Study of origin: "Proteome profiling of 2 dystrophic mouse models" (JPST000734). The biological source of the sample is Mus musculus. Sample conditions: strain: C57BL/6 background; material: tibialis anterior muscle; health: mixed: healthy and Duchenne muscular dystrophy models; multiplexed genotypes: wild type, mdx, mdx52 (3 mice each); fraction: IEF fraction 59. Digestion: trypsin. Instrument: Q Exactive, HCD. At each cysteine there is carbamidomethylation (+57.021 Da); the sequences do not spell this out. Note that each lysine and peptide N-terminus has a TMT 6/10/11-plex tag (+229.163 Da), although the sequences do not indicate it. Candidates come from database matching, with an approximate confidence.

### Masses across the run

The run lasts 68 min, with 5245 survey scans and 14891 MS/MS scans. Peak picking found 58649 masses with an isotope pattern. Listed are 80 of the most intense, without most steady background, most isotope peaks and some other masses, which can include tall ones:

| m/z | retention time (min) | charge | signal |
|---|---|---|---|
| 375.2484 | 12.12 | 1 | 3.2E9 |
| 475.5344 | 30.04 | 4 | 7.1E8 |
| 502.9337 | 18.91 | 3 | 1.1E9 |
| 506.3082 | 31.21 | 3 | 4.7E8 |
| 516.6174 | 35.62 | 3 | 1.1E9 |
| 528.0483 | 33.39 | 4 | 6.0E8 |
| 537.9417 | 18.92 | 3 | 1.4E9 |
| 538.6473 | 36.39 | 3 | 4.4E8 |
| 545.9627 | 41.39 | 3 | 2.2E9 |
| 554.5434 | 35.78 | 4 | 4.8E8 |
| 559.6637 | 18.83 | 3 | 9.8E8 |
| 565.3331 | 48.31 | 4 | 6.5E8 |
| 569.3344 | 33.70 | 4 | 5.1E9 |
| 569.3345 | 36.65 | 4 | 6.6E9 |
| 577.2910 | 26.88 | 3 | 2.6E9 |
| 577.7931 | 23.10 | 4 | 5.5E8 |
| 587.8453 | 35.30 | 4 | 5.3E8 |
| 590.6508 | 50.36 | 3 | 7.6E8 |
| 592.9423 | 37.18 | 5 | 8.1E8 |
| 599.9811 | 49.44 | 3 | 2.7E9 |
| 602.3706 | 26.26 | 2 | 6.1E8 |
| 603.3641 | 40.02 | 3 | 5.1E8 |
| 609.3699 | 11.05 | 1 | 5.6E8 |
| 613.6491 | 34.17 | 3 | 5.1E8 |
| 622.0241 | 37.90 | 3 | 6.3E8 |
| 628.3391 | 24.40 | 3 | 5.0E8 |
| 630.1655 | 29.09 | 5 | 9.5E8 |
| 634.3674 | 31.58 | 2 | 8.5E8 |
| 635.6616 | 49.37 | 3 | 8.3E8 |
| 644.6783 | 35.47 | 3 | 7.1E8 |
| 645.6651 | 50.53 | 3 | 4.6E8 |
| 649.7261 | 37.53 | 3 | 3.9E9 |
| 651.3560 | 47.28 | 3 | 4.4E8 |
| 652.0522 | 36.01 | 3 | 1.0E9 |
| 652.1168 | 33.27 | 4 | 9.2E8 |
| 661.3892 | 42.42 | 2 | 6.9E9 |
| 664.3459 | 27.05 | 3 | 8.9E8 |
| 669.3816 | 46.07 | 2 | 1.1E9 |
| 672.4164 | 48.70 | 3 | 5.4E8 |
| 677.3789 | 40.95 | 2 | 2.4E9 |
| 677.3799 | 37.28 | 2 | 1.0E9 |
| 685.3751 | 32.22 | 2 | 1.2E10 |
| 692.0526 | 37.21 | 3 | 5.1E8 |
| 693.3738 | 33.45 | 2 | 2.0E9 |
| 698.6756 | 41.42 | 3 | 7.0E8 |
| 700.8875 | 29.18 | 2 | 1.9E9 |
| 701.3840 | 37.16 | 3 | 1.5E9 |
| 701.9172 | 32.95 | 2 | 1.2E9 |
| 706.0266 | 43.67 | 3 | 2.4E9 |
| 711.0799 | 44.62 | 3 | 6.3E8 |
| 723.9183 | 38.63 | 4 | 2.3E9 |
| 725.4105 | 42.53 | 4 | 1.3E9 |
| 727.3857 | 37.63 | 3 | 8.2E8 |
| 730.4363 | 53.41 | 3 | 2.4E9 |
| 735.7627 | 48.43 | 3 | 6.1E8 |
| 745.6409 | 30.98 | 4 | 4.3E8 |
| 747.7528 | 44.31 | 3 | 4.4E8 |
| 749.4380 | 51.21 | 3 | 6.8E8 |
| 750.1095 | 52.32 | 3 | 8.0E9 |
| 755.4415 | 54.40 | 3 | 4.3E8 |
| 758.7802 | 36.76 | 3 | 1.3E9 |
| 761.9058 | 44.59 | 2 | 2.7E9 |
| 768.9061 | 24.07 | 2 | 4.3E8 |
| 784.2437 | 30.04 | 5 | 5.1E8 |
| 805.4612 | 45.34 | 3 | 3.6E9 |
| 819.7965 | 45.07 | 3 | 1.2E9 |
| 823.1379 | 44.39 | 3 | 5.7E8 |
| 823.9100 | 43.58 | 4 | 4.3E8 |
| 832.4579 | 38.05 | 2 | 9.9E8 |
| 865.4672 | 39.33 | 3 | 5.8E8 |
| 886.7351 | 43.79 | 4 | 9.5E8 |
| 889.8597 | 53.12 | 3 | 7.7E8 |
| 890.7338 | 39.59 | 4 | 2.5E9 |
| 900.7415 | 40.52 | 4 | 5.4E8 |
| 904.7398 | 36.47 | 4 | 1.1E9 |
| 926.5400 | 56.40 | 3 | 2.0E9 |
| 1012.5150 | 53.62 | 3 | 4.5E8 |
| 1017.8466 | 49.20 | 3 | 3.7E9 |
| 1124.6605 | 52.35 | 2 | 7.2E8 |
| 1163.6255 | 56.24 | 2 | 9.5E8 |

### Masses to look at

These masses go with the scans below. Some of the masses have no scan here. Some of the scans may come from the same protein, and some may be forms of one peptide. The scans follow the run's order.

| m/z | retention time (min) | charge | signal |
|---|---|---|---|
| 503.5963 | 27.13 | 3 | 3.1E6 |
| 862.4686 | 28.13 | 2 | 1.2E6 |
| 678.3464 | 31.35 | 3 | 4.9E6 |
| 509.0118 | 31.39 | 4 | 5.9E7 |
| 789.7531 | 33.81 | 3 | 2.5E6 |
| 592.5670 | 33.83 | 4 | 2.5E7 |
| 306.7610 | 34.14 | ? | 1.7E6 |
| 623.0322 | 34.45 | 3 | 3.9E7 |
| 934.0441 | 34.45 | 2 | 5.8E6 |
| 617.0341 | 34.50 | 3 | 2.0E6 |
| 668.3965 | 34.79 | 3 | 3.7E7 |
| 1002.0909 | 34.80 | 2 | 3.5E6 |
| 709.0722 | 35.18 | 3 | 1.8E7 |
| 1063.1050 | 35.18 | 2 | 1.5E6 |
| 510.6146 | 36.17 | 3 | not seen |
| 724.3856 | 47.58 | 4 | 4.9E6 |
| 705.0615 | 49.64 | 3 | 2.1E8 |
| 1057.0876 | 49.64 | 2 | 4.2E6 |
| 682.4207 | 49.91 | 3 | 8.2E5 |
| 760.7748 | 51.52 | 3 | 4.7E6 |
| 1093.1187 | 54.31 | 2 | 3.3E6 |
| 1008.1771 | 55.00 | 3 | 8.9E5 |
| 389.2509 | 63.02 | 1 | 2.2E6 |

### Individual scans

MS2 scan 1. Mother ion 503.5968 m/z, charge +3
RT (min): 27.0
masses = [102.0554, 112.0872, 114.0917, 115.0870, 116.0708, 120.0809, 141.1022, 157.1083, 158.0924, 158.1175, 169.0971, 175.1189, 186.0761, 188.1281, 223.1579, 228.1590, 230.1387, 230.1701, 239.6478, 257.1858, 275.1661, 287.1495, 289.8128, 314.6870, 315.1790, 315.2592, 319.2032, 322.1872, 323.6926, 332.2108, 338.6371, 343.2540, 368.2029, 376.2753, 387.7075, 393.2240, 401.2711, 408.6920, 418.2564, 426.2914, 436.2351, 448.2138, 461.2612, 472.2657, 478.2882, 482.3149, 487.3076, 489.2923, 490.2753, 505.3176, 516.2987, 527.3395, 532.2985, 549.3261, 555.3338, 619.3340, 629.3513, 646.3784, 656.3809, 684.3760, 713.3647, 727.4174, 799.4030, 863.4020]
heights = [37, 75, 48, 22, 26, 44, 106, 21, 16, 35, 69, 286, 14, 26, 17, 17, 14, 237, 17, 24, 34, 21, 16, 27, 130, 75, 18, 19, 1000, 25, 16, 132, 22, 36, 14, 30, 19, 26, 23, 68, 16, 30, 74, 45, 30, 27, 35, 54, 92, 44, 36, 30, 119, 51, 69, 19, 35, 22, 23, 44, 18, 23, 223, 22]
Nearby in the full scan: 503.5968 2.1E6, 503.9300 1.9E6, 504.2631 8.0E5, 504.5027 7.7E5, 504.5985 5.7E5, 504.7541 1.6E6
Peaks accounted for: {"175.1189": "y1", "478.2882": "y3", "239.6478": "y3^2+", "549.3261": "y4", "275.1661": "y4^2+", "646.3784": "y5", "323.6926": "y5^2+", "343.2540": "b1", "619.3340": "b3", "863.4020": "b5", "157.1083": "y1-H2O", "158.0924": "y1-NH3", "461.2612": "y3-NH3", "532.2985": "y4-NH3", "629.3513": "y5-NH3", "315.1790": "y5-NH3^2+", "426.2914": "b2-CH4SO", "555.3338": "b3-CH4SO", "684.3760": "b4-CH4SO", "799.4030": "b5-CH4SO", "315.2592": "a1", "141.1022": "internal-PA-CO", "169.0971": "internal-PA", "472.2657": "internal-PAFR", "102.0554": "immonium E", "112.0872": "immonium R-NH3", "120.0809": "immonium F", "230.1701": "cleaved tag"}
Proposed peptide: LM(ox)EEDPAFRR
ID confidence: confident, 99%
Also possible: nothing close
Protein: Kinesin-like protein KIF1C (Kif1c, O35071)

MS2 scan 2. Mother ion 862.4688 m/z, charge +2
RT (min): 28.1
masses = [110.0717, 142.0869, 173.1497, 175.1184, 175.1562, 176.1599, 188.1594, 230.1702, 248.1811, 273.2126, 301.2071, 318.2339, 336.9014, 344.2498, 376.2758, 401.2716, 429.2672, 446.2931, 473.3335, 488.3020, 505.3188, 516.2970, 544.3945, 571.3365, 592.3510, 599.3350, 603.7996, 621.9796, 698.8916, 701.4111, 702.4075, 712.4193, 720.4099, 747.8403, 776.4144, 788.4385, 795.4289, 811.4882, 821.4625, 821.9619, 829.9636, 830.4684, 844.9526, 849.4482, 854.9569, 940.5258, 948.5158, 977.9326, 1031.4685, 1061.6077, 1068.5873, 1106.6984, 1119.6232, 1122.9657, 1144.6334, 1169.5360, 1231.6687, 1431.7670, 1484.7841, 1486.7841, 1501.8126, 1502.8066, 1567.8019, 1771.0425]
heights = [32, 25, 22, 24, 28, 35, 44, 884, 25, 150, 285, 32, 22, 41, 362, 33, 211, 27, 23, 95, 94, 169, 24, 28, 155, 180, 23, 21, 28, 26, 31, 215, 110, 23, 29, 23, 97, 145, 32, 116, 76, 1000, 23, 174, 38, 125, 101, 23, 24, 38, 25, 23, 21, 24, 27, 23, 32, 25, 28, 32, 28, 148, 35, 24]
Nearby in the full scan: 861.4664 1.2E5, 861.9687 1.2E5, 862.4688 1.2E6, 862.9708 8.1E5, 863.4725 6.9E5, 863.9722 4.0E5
Peaks accounted for: {"376.2758": "y1", "505.3188": "y2", "592.3510": "y3", "720.4099": "y4", "849.4482": "y5", "948.5158": "y6", "1061.6077": "y7", "301.2071": "b1", "429.2672": "b2", "516.2970": "b3", "776.4144": "b5", "702.4075": "y4-H2O", "1144.6334": "y8-CH4SO", "1231.6687": "y9-CH4SO", "599.3350": "b4-CH4SO", "712.4193": "b5-CH4SO", "811.4882": "b6-CH4SO", "940.5258": "b7-CH4SO", "1068.5873": "b8-CH4SO", "273.2126": "a1", "401.2716": "a2", "488.3020": "a3", "830.4684": "prec-CH4SO^2+", "230.1702": "cleaved tag"}
Proposed peptide: AQSM(ox)LVEQSEK
ID confidence: confident, 99%
Also possible: nothing close
Protein: Dual serine/threonine and tyrosine protein kinase (Dstyk, Q6XUX1)

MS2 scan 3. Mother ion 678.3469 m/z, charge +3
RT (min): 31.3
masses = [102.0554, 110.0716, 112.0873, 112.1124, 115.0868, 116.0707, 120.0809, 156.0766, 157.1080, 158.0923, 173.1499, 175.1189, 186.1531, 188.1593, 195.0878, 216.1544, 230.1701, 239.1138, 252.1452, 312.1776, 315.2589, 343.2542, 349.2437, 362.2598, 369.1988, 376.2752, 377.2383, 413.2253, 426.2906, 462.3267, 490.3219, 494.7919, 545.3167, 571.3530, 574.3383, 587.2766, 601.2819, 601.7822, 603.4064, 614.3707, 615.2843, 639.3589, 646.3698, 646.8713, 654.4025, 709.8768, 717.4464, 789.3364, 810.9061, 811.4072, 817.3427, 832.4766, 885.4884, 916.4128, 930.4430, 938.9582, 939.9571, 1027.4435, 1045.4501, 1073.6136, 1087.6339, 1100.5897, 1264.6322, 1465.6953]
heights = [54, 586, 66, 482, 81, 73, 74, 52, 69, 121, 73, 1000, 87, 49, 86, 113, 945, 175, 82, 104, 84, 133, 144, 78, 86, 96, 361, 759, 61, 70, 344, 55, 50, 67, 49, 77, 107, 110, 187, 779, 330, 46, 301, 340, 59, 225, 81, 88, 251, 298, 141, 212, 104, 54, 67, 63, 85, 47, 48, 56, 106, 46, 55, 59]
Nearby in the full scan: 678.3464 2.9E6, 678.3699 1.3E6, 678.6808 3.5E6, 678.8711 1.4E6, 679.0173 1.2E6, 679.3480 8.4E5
Peaks accounted for: {"175.1189": "y1", "312.1776": "y2", "413.2253": "y3", "615.2843": "y5", "817.3427": "y7", "916.4128": "y8", "1045.4501": "y9", "601.2819": "y10^2+", "377.2383": "b1", "490.3219": "b2", "603.4064": "b3", "717.4464": "b4", "832.4766": "b5", "494.7919": "b6^2+", "709.8768": "b10^2+", "810.9061": "b12^2+", "157.1080": "y1-H2O", "158.0923": "y1-NH3", "1027.4435": "y9-H2O", "1100.5897": "b7-NH3", "349.2437": "a1", "462.3267": "a2", "239.1138": "internal-TH", "102.0554": "immonium E", "110.0716": "immonium H", "112.0873": "immonium R-NH3", "120.0809": "immonium F", "230.1701": "cleaved tag", "601.7822": "y10^2+ iso1", "811.4072": "b12^2+ iso1"}
Proposed peptide: FIINDREVSDSDTHR
ID confidence: confident, 99%
Also possible: nothing close
Protein: Myomesin 2 (Myom2, Q14BI5)

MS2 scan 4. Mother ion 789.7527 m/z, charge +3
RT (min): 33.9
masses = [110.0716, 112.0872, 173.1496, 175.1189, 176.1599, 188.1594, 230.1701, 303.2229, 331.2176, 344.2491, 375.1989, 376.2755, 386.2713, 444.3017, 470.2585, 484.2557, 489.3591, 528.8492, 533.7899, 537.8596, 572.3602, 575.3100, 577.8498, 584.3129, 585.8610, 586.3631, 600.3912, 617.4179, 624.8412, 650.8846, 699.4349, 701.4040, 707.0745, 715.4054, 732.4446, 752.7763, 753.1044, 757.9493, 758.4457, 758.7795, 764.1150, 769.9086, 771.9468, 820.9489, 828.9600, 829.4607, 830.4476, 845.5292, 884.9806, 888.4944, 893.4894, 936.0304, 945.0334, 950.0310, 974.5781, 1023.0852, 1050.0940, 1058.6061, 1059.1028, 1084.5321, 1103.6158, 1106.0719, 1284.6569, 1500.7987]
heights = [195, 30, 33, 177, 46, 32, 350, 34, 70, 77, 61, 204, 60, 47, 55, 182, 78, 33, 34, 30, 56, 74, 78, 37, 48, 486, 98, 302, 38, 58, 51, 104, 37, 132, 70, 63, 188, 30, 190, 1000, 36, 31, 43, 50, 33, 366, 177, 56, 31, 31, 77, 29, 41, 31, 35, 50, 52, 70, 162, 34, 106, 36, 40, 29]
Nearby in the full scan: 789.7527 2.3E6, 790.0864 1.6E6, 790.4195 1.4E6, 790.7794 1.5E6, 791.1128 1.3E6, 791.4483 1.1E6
Peaks accounted for: {"175.1189": "y1", "375.1989": "y3", "331.2176": "b1", "444.3017": "b2", "572.3602": "b3", "701.4040": "b4", "830.4476": "b5", "484.2557": "b6^2+", "533.7899": "b7^2+", "584.3129": "b8^2+", "1084.5321": "y9-NH3", "1284.6569": "y11-NH3", "575.3100": "b8-H2O^2+", "624.8412": "b9-H2O^2+", "303.2229": "a1", "110.0716": "immonium H", "112.0872": "immonium R-NH3", "230.1701": "cleaved tag"}
Proposed peptide: TLQEEHVTVAQLREEAER
ID confidence: confident, 99%
Also possible: nothing close
Protein: Plectin (Plec, Q9QXS1)

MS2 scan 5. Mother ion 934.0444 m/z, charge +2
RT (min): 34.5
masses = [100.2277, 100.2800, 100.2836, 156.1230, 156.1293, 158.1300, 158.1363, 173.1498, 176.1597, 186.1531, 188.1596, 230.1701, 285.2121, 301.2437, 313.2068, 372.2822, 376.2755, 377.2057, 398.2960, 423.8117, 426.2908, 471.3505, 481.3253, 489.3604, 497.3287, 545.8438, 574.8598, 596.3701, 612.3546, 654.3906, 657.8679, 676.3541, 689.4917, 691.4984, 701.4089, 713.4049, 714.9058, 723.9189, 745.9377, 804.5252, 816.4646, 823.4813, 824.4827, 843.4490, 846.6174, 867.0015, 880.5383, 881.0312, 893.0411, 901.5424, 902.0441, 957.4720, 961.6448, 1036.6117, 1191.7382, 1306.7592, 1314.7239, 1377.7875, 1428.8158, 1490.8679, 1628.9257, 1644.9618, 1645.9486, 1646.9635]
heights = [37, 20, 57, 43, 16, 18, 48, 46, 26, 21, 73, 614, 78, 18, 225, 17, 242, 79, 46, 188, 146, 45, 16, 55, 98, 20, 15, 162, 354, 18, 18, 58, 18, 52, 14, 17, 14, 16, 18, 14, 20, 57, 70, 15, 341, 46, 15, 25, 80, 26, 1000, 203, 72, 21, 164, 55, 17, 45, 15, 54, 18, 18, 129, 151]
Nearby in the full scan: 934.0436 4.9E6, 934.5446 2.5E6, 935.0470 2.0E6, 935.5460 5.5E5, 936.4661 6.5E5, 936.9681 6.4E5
Peaks accounted for: {"376.2755": "y1", "489.3604": "y2", "846.6174": "y3", "961.6448": "y4", "545.8438": "y5^2+", "1191.7382": "y6", "596.3701": "y6^2+", "1306.7592": "y7", "1377.7875": "y8", "1490.8679": "y9", "745.9377": "y9^2+", "377.2057": "b1", "676.3541": "b4", "471.3505": "y2-H2O", "426.2908": "b2-CH4SO", "497.3287": "b3-CH4SO", "612.3546": "b4-CH4SO", "713.4049": "b5-CH4SO", "957.4720": "b7-CH4SO", "1314.7239": "b8-CH4SO", "902.0441": "prec-CH4SO^2+", "230.1701": "cleaved tag"}
Proposed peptide: M(ox)LADTEDKLK
ID confidence: confident, 99%
Also possible: nothing close
Protein: CAP-Gly domain-containing linker protein 1 (Clip1, Q922J3)

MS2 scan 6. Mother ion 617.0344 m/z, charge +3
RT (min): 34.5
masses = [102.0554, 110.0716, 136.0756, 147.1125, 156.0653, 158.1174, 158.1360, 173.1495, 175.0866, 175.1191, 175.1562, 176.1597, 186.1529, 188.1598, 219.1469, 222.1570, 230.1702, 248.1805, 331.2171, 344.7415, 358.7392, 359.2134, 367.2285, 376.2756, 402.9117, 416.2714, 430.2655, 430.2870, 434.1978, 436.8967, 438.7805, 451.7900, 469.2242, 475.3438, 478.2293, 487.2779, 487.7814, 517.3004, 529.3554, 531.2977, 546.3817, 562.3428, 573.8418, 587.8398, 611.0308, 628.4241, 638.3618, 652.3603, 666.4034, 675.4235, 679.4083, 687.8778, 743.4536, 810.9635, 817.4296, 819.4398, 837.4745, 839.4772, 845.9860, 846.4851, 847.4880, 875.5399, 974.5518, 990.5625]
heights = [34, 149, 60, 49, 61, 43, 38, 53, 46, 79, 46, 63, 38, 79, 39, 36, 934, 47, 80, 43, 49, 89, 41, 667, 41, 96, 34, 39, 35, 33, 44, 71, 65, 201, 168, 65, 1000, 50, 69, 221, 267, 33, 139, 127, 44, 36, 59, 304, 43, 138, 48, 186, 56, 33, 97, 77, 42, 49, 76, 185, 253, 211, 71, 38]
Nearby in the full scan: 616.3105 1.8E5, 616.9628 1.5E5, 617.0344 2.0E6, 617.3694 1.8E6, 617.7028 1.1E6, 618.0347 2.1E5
Peaks accounted for: {"376.2756": "y1", "475.3438": "y2", "546.3817": "y3", "675.4235": "y4", "875.5399": "y6", "990.5625": "y7", "359.2134": "b1", "358.7392": "b2^2+", "430.2655": "b3^2+", "974.5518": "b4", "487.7814": "b4^2+", "531.2977": "b5^2+", "587.8398": "b6^2+", "652.3603": "b7^2+", "687.8778": "b8^2+", "529.3554": "y3-NH3", "487.2779": "y7-NH3^2+", "331.2171": "a1", "611.0308": "prec-H2O^3+", "102.0554": "immonium E", "230.1702": "cleaved tag"}
Proposed peptide: EKE(me)DSLEAVK
ID confidence: fairly confident, 90%
Also possible: nothing close
Protein: CAP-Gly domain-containing linker protein 1 (Clip1, Q922J3)

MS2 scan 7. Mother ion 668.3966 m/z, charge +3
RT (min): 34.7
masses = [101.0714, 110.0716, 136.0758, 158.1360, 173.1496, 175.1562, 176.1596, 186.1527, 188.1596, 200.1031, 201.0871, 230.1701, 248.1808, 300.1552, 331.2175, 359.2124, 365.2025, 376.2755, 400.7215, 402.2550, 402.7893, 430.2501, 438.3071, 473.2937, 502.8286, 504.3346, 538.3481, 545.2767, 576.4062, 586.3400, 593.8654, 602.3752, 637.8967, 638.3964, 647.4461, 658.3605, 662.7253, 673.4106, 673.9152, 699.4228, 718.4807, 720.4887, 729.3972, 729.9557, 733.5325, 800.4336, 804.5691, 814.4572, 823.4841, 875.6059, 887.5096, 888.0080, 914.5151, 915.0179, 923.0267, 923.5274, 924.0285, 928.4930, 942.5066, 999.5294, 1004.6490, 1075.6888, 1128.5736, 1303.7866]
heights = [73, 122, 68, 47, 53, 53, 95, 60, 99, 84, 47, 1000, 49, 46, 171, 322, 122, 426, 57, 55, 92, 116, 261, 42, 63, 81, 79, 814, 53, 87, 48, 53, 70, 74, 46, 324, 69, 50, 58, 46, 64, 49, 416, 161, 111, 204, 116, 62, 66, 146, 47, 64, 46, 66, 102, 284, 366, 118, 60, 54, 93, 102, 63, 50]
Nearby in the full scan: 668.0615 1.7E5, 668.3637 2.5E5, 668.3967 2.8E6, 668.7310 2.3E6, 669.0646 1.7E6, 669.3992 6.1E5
Peaks accounted for: {"376.2755": "y1", "733.5325": "y2", "804.5691": "y3", "402.7893": "y3^2+", "875.6059": "y4", "438.3071": "y4^2+", "1004.6490": "y5", "502.8286": "y5^2+", "1075.6888": "y6", "538.3481": "y6^2+", "602.3752": "y7^2+", "637.8967": "y8^2+", "673.4106": "y9^2+", "729.9557": "y10^2+", "359.2124": "b1", "430.2501": "b2", "545.2767": "b3", "658.3605": "b4", "729.3972": "b5", "800.4336": "b6", "928.4930": "b7", "999.5294": "b8", "1128.5736": "b9", "814.4572": "b12^2+", "593.8654": "y7-NH3^2+", "331.2175": "a1", "402.2550": "a2", "662.7253": "prec-NH3^3+", "200.1031": "internal-AQ", "201.0871": "internal-AE", "300.1552": "internal-ADL", "101.0714": "immonium Q", "230.1701": "cleaved tag", "638.3964": "y8^2+ iso1", "673.9152": "y9^2+ iso1"}
Proposed peptide: EADLAAQAEAAKK
ID confidence: confident, 99%
Also possible: nothing close
Protein: Large ribosomal subunit protein uL11m (Mrpl11, Q9CQF0)

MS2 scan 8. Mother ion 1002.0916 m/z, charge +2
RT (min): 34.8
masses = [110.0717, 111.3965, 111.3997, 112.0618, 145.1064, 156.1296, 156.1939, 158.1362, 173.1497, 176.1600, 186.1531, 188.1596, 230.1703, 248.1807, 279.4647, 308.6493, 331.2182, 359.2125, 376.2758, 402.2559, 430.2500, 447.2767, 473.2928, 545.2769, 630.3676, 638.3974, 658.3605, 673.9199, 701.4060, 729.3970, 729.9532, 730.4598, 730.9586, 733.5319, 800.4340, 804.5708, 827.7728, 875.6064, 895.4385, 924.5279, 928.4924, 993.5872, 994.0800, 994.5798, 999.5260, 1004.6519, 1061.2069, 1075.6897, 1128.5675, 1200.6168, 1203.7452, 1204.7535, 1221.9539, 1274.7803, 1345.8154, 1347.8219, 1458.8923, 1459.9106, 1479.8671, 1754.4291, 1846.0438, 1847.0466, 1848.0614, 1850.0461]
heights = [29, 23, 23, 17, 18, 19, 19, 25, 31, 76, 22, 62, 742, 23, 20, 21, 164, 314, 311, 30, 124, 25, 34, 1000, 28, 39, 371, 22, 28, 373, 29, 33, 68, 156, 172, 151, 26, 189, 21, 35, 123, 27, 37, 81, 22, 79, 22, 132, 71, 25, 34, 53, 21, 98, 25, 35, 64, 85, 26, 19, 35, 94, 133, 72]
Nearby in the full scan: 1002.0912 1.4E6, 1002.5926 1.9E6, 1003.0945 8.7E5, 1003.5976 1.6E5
The same neutral mass as scan 7, in a different charge state and at about the same time. Shared peaks include scan 7's b9, y1, y2, y3, y4, y5, y6 and y10^2+.
Peaks accounted for: {"376.2758": "y1", "733.5319": "y2", "804.5708": "y3", "875.6064": "y4", "1004.6519": "y5", "1075.6897": "y6", "1203.7452": "y7", "1274.7803": "y8", "1345.8154": "y9", "1458.8923": "y10", "729.9532": "y10^2+", "359.2125": "b1", "430.2500": "b2", "545.2769": "b3", "658.3605": "b4", "729.3970": "b5", "800.4340": "b6", "928.4924": "b7", "999.5260": "b8", "1128.5675": "b9", "331.2182": "a1", "402.2559": "a2", "630.3676": "a4", "701.4060": "a5", "230.1703": "cleaved tag", "730.4598": "y10^2+ iso1"}
Proposed peptide: EADLAAQAEAAKK
ID confidence: confident, 99%
Also possible: nothing close
Protein: Large ribosomal subunit protein uL11m (Mrpl11, Q9CQF0)

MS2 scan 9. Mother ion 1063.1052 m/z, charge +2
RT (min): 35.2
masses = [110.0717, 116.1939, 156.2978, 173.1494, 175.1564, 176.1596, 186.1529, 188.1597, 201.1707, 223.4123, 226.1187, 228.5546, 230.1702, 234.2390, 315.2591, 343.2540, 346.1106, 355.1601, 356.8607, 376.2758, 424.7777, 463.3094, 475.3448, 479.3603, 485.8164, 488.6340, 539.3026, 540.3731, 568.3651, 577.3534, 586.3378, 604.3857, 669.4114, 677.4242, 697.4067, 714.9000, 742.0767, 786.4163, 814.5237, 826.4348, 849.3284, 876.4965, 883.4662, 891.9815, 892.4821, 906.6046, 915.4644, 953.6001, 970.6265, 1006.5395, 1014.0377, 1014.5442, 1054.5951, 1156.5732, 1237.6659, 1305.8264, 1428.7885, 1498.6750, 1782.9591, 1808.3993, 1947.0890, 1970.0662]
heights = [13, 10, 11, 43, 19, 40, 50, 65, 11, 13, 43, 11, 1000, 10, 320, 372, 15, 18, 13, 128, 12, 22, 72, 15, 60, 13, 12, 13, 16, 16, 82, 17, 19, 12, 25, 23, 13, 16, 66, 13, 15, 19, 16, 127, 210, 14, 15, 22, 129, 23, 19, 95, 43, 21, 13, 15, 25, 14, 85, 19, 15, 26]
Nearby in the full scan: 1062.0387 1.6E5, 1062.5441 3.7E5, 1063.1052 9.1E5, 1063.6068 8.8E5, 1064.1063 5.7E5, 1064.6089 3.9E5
Peaks accounted for: {"376.2758": "y1", "475.3448": "y2", "604.3857": "y3", "814.5237": "y5", "970.6265": "y6", "1428.7885": "y11", "714.9000": "y11^2+", "1782.9591": "y14", "891.9815": "y14^2+", "343.2540": "b1", "568.3651": "b3", "697.4067": "b4", "953.6001": "y6-NH3", "883.4662": "y14-NH3^2+", "315.2591": "a1", "540.3731": "a3", "669.4114": "a4", "1054.5951": "prec-NH3^2+", "226.1187": "internal-PQ", "355.1601": "internal-PQE", "230.1702": "cleaved tag", "892.4821": "y14^2+ iso1"}
Proposed peptide: LPQETAGNDRPIEVK
ID confidence: confident, 99%
Also possible: nothing close
Protein: Protein phosphatase 1 regulatory subunit 3A (Ppp1r3a, Q99MR9)

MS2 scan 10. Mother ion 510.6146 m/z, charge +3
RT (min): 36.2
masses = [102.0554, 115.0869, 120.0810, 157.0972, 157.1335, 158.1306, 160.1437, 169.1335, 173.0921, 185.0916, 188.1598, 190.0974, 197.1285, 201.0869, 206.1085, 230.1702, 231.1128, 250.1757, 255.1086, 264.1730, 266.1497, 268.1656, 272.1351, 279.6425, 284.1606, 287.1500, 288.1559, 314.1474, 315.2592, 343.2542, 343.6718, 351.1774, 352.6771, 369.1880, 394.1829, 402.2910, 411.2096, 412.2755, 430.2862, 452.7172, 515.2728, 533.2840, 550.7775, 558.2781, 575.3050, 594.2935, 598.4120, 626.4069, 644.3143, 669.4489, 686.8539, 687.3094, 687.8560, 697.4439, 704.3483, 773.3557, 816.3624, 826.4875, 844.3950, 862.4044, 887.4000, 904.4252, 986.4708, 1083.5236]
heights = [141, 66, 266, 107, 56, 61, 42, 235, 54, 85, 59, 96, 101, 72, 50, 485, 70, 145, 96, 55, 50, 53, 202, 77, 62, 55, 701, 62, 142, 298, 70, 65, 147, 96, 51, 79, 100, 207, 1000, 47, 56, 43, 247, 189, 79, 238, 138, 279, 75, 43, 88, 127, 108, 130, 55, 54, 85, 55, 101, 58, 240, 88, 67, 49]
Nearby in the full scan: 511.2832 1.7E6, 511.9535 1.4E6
Peaks accounted for: {"272.1351": "y2", "575.3050": "y4", "288.1559": "y4^2+", "704.3483": "y5", "352.6771": "y5^2+", "904.4252": "y7", "452.7172": "y7^2+", "550.7775": "y9^2+", "594.2935": "y10^2+", "343.2542": "b1", "430.2862": "b2", "626.4069": "b4", "697.4439": "b5", "826.4875": "b6", "255.1086": "y2-NH3", "411.2096": "y3-NH3", "206.1085": "y3-NH3^2+", "558.2781": "y4-NH3", "279.6425": "y4-NH3^2+", "343.6718": "y5-H2O^2+", "816.3624": "y6-NH3", "887.4000": "y7-NH3", "986.4708": "y8-NH3", "1083.5236": "y9-NH3", "412.2755": "b2-H2O", "315.2592": "a1", "402.2910": "a2", "598.4120": "a4", "669.4489": "a5", "157.0972": "internal-SP-CO", "169.1335": "internal-PV-CO", "173.0921": "internal-AE-CO", "185.0916": "internal-SP", "197.1285": "internal-PV", "201.0869": "internal-AE", "266.1497": "internal-SPV-H2O", "268.1656": "internal-PVA", "284.1606": "internal-SPV", "102.0554": "immonium E", "120.0810": "immonium F", "230.1702": "cleaved tag"}
Proposed peptide: LSPVAEEFRD(-h2o)R
ID confidence: fairly confident, 85%
Also possible: nothing close
Protein: Apolipoprotein A-I (Apoa1, Q00623)

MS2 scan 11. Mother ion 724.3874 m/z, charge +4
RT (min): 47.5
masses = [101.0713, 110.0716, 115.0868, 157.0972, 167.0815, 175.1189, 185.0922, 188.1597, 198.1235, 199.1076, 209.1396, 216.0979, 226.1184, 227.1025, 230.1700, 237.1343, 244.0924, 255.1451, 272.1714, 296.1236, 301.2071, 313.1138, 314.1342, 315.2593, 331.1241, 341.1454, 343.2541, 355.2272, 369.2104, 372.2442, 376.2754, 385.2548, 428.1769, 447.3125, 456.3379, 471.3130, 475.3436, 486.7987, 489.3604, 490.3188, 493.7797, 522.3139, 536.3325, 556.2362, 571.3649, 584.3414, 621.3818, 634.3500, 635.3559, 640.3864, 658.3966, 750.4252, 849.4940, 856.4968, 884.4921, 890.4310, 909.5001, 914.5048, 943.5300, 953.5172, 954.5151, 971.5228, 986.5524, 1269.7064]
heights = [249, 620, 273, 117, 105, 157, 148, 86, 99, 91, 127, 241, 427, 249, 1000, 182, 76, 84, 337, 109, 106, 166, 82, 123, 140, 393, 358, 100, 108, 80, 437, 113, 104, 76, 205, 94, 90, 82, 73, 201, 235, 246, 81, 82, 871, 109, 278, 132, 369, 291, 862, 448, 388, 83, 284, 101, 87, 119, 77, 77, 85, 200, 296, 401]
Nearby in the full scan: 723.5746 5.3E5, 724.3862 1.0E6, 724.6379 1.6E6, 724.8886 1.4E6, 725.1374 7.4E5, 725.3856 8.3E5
Peaks accounted for: {"175.1189": "y1", "272.1714": "y2", "385.2548": "y3", "522.3139": "y4", "621.3818": "y5", "750.4252": "y6", "849.4940": "y7", "986.5524": "y8", "493.7797": "y8^2+", "1269.7064": "y11", "635.3559": "y11^2+", "343.2541": "b1", "456.3379": "b2", "571.3649": "b3", "658.3966": "b4", "884.4921": "b6", "971.5228": "b7", "255.1451": "y2-NH3", "640.3864": "b4-H2O", "953.5172": "b7-H2O", "315.2593": "a1", "856.4968": "a6", "943.5300": "a7", "157.0972": "internal-SP-CO", "167.0815": "internal-SP-H2O", "185.0922": "internal-SP", "198.1235": "internal-PQ-CO", "199.1076": "internal-PE-CO", "209.1396": "internal-VH-CO", "216.0979": "internal-SQ", "226.1184": "internal-PQ", "227.1025": "internal-PE", "237.1343": "internal-VH", "244.0924": "internal-QD", "296.1236": "internal-SPE-H2O", "313.1138": "internal-QDS-H2O", "314.1342": "internal-SPE", "331.1241": "internal-QDS", "341.1454": "internal-PQD", "428.1769": "internal-SPQD", "556.2362": "internal-PQDSQ", "101.0713": "immonium Q", "110.0716": "immonium H", "230.1700": "cleaved tag", "954.5151": "b7-H2O iso1"}
Proposed peptide: LLDSPESPQDSQVPSVHVEVHLPR
ID confidence: confident, 99%
Also possible: nothing close
Protein: Phosphorylase b kinase regulatory subunit alpha, skeletal muscle isoform (Phka1, P18826)

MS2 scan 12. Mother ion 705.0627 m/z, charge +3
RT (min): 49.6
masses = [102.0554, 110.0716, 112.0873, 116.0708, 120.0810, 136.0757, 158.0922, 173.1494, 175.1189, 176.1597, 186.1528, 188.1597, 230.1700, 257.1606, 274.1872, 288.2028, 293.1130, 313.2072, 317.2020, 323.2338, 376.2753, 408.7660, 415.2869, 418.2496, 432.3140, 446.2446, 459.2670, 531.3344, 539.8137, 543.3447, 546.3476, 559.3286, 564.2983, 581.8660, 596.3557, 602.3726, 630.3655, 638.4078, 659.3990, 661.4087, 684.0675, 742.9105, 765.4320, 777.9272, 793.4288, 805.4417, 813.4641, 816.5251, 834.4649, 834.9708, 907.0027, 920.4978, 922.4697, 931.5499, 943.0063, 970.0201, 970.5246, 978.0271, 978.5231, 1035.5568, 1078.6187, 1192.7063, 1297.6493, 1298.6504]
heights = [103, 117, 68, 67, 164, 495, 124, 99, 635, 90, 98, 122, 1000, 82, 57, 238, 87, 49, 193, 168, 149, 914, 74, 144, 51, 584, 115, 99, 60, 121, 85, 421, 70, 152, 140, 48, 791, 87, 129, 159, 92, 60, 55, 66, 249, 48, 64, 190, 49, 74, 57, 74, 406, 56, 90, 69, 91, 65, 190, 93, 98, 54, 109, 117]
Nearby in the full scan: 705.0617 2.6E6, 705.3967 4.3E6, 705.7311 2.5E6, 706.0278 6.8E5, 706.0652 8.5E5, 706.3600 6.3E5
Peaks accounted for: {"175.1189": "y1", "274.1872": "y2", "459.2670": "y4", "816.5251": "y5", "408.7660": "y5^2+", "931.5499": "y6", "1078.6187": "y7", "539.8137": "y7^2+", "596.3557": "y8^2+", "777.9272": "y11^2+", "834.4649": "y12^2+", "317.2020": "b1", "446.2446": "b2", "559.3286": "b3", "630.3655": "b4", "793.4288": "b5", "922.4697": "b6", "1035.5568": "b7", "1297.6493": "b9", "920.4978": "b12^2+", "158.0922": "y1-NH3", "257.1606": "y2-NH3", "418.2496": "a2", "531.3344": "a3", "602.3726": "a4", "765.4320": "a5", "293.1130": "internal-YE", "415.2869": "internal-KG", "543.3447": "internal-KGQ", "102.0554": "immonium E", "112.0873": "immonium R-NH3", "120.0810": "immonium F", "136.0757": "immonium Y", "230.1700": "cleaved tag", "834.9708": "y12^2+ iso1", "1298.6504": "b9 iso1"}
Proposed peptide: SELAYEIFDKGQVR
ID confidence: confident, 99%
Also possible: nothing close
Protein: Myomesin 2 (Myom2, Q14BI5)

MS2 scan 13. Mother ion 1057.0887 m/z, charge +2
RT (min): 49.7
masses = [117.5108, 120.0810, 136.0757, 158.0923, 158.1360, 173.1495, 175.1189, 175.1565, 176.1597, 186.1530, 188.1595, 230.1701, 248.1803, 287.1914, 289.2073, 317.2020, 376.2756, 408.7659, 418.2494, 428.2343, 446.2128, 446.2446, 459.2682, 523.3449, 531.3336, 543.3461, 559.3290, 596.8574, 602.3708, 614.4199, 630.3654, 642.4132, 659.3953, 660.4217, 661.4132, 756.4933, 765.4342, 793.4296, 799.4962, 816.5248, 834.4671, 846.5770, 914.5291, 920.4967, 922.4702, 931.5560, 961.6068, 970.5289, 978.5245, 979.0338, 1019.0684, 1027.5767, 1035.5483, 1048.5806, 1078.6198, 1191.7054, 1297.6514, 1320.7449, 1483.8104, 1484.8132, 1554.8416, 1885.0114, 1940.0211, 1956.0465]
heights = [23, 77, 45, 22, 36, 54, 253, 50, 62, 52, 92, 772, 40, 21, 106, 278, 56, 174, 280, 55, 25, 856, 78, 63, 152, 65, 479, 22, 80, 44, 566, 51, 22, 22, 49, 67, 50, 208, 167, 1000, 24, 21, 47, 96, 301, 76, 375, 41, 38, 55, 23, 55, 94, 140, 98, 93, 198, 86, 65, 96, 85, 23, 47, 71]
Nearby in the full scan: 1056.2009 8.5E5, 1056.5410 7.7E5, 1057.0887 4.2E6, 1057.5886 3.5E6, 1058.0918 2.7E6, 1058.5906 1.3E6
The same neutral mass as scan 12, in a different charge state and at about the same time. Recurring here: scan 12's b9, b12^2+, y1, y4, y5, y6, y7 and y12^2+.
Peaks accounted for: {"175.1189": "y1", "459.2682": "y4", "816.5248": "y5", "931.5560": "y6", "1078.6198": "y7", "1191.7054": "y8", "1320.7449": "y9", "1483.8104": "y10", "1554.8416": "y11", "834.4671": "y12^2+", "317.2020": "b1", "446.2446": "b2", "559.3290": "b3", "630.3654": "b4", "793.4296": "b5", "922.4702": "b6", "1035.5483": "b7", "1297.6514": "b9", "920.4967": "b12^2+", "158.0923": "y1-NH3", "799.4962": "y5-NH3", "914.5291": "y6-NH3", "428.2343": "b2-H2O", "289.2073": "a1", "418.2494": "a2", "531.3336": "a3", "602.3708": "a4", "765.4342": "a5", "1048.5806": "prec-NH3^2+", "543.3461": "internal-KGQ", "642.4132": "internal-KGQV", "120.0810": "immonium F", "136.0757": "immonium Y", "230.1701": "cleaved tag", "1484.8132": "y10 iso1"}
Proposed peptide: SELAYEIFDKGQVR
ID confidence: confident, 99%
Also possible: nothing close
Protein: Myomesin 2 (Myom2, Q14BI5)

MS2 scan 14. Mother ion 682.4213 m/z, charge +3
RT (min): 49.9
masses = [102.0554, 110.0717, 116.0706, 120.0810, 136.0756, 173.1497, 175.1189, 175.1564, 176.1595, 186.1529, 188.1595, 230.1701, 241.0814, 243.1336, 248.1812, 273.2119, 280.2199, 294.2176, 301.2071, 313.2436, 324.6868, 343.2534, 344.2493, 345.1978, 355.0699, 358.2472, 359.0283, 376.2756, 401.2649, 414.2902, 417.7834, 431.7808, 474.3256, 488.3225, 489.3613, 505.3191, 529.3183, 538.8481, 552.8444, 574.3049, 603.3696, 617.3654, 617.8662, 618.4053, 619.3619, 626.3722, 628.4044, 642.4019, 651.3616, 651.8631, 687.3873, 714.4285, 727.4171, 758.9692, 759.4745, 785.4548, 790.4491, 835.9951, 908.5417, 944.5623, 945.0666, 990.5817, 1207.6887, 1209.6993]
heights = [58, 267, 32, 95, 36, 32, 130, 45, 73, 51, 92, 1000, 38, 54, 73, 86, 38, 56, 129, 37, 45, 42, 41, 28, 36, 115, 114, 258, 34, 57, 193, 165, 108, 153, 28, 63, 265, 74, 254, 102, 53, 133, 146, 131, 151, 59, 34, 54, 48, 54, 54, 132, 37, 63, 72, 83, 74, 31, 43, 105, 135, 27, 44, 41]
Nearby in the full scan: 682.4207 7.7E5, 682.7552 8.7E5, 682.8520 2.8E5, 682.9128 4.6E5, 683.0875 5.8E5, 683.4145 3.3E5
Peaks accounted for: {"376.2756": "y1", "505.3191": "y2", "618.4053": "y3", "790.4491": "y5", "758.9692": "y9^2+", "301.2071": "b1", "414.2902": "b2", "529.3183": "b3", "642.4019": "b4", "785.4548": "b5", "628.4044": "b7^2+", "714.4285": "b9^2+", "273.2119": "a1", "102.0554": "immonium E", "230.1701": "cleaved tag", "759.4745": "y9^2+ iso1"}
Proposed peptide: ALDLE(me)LKGDIEK
ID confidence: fairly confident, 90%
Also possible: nothing close
Protein: Annexin A1 (Anxa1, P10107)

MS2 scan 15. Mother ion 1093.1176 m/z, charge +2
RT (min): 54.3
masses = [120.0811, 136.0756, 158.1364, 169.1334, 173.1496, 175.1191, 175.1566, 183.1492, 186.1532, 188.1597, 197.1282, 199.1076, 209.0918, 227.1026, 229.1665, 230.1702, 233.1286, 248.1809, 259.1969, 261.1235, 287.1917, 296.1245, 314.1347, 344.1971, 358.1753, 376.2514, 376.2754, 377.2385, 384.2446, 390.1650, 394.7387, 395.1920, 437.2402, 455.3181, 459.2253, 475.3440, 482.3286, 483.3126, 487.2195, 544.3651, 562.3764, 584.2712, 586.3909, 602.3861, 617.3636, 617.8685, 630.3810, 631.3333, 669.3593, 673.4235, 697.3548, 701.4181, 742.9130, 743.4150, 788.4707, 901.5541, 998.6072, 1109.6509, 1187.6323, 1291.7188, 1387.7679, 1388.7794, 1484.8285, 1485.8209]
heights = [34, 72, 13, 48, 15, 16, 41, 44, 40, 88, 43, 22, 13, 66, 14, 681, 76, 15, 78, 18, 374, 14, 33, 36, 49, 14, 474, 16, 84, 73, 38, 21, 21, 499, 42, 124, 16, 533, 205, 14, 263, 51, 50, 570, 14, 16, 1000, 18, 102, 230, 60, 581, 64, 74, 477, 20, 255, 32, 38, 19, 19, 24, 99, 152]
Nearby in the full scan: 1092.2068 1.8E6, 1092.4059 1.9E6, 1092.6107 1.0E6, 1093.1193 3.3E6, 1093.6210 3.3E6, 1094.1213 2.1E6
Peaks accounted for: {"376.2754": "y1", "475.3440": "y2", "562.3764": "y3", "788.4707": "y5", "901.5541": "y6", "998.6072": "y7", "1387.7679": "y10", "1484.8285": "y11", "742.9130": "y11^2+", "287.1917": "b1", "384.2446": "b2", "483.3126": "b3", "630.3810": "b4", "701.4181": "b5", "1187.6323": "b9", "544.3651": "y3-H2O", "259.1969": "a1", "455.3181": "a3", "602.3861": "a4", "673.4235": "a5", "169.1334": "internal-PV-CO", "197.1282": "internal-PV", "199.1076": "internal-EP-CO", "209.0918": "internal-EP-H2O", "227.1026": "internal-EP", "233.1286": "internal-PY-CO", "261.1235": "internal-PY", "296.1245": "internal-PES-H2O", "314.1347": "internal-PES", "344.1971": "internal-PVF", "358.1753": "internal-PPY", "390.1650": "internal-PYE", "437.2402": "internal-EPLP", "487.2195": "internal-PPYE", "584.2712": "internal-PPYEP", "697.3548": "internal-PPYEPL", "120.0811": "immonium F", "136.0756": "immonium Y", "230.1702": "cleaved tag", "743.4150": "y11^2+ iso1", "1388.7794": "y10 iso1", "1485.8209": "y11 iso1"}
Proposed peptide: GPVFAPPYEPLPESVK
ID confidence: confident, 99%
Also possible: nothing close
Protein: DNA topoisomerase 1 (Top1, Q04750)

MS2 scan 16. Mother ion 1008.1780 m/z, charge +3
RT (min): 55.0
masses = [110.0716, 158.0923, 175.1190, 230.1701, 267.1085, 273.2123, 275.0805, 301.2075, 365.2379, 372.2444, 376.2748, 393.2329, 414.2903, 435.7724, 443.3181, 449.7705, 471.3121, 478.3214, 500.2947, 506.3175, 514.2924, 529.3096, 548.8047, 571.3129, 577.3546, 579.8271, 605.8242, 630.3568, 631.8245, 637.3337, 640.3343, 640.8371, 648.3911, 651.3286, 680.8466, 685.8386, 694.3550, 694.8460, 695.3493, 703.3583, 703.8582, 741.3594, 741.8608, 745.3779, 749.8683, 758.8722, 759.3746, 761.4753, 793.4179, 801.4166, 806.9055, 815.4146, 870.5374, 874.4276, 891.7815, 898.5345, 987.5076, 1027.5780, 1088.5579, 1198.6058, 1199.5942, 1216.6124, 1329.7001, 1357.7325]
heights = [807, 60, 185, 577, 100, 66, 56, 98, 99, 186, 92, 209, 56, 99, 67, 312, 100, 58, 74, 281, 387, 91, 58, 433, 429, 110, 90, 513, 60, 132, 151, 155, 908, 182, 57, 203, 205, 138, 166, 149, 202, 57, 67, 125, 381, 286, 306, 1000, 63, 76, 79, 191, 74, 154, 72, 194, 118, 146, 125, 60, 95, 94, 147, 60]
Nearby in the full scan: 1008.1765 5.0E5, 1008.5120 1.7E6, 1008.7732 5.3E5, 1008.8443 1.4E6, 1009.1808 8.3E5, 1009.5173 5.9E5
Peaks accounted for: {"175.1190": "y1", "694.3550": "y6", "393.2329": "b1", "506.3175": "b2", "577.3546": "b3", "648.3911": "b4", "761.4753": "b5", "898.5345": "b6", "449.7705": "b6^2+", "1027.5780": "b7", "514.2924": "b7^2+", "571.3129": "b8^2+", "651.3286": "b9^2+", "694.8460": "b10^2+", "758.8722": "b11^2+", "815.4146": "b12^2+", "158.0923": "y1-NH3", "529.3096": "y5-CH4SO", "630.3568": "y6-CH4SO", "874.4276": "y8-CH4SO", "987.5076": "y9-CH4SO", "1088.5579": "y10-CH4SO", "1216.6124": "y11-CH4SO", "1329.7001": "y12-CH4SO", "745.3779": "y13-NH3^2+", "685.8386": "b10-H2O^2+", "749.8683": "b11-H2O^2+", "806.9055": "b12-NH3^2+", "365.2379": "a1", "478.3214": "a2", "870.5374": "a6", "267.1085": "internal-HE", "275.0805": "internal-NC", "110.0716": "immonium H", "230.1701": "cleaved tag", "695.3493": "b10^2+ iso1", "759.3746": "b11^2+ iso1"}
Proposed peptide: YLAALHENCSQLIQTIEDTGTIM(ox)R
ID confidence: confident, 99%
Also possible: nothing close
Protein: Coiled-coil domain-containing protein 22 (Ccdc22, Q9JIG7)

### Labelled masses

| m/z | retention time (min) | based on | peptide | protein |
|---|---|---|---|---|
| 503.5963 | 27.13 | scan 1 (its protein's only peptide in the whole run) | LM(ox)EEDPAFRR | Kif1c (rests on one peptide) |
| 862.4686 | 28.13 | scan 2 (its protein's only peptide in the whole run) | AQSM(ox)LVEQSEK | Dstyk (rests on one peptide) |
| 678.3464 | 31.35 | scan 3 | FIINDREVSDSDTHR | Myom2 |
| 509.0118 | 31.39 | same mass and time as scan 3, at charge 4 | FIINDREVSDSDTHR | Myom2 |
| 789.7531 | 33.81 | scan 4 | TLQEEHVTVAQLREEAER | Plec |
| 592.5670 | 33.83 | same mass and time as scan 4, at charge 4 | TLQEEHVTVAQLREEAER | Plec |
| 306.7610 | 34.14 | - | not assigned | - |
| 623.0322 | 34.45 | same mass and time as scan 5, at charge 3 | M(ox)LADTEDKLK | Clip1 |
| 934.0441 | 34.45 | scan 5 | M(ox)LADTEDKLK | Clip1 |
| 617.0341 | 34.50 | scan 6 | EKE(me)DSLEAVK | Clip1 |
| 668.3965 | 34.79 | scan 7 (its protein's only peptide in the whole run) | EADLAAQAEAAKK | Mrpl11 (rests on one peptide) |
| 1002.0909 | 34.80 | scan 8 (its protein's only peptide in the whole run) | EADLAAQAEAAKK | Mrpl11 (rests on one peptide) |
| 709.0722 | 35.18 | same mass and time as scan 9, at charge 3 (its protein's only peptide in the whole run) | LPQETAGNDRPIEVK | Ppp1r3a (rests on one peptide) |
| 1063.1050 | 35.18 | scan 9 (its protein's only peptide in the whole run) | LPQETAGNDRPIEVK | Ppp1r3a (rests on one peptide) |
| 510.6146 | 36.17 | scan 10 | LSPVAEEFRD(-h2o)R | Apoa1 |
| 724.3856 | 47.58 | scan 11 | LLDSPESPQDSQVPSVHVEVHLPR | Phka1 |
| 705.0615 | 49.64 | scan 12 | SELAYEIFDKGQVR | Myom2 |
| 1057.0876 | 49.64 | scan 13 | SELAYEIFDKGQVR | Myom2 |
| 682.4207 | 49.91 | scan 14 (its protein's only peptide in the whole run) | ALDLE(me)LKGDIEK | Anxa1 (rests on one peptide) |
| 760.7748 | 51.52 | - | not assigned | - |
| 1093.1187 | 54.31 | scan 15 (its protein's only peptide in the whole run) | GPVFAPPYEPLPESVK | Top1 (rests on one peptide) |
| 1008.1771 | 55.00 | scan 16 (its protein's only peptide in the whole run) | YLAALHENCSQLIQTIEDTGTIM(ox)R | Ccdc22 (rests on one peptide) |
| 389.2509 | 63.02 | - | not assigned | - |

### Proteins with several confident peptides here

- Scans 3, 12 and 13: 2 peptides of Myomesin 2 (Myom2, Q14BI5). These scans cover residues 1020-1033 and 1049-1063 of its 1463 residues.
- Scans 5 and 6: 2 peptides of CAP-Gly domain-containing linker protein 1 (Clip1, Q922J3). These scans cover residues 658-667 and 1003-1012 of its 1391 residues.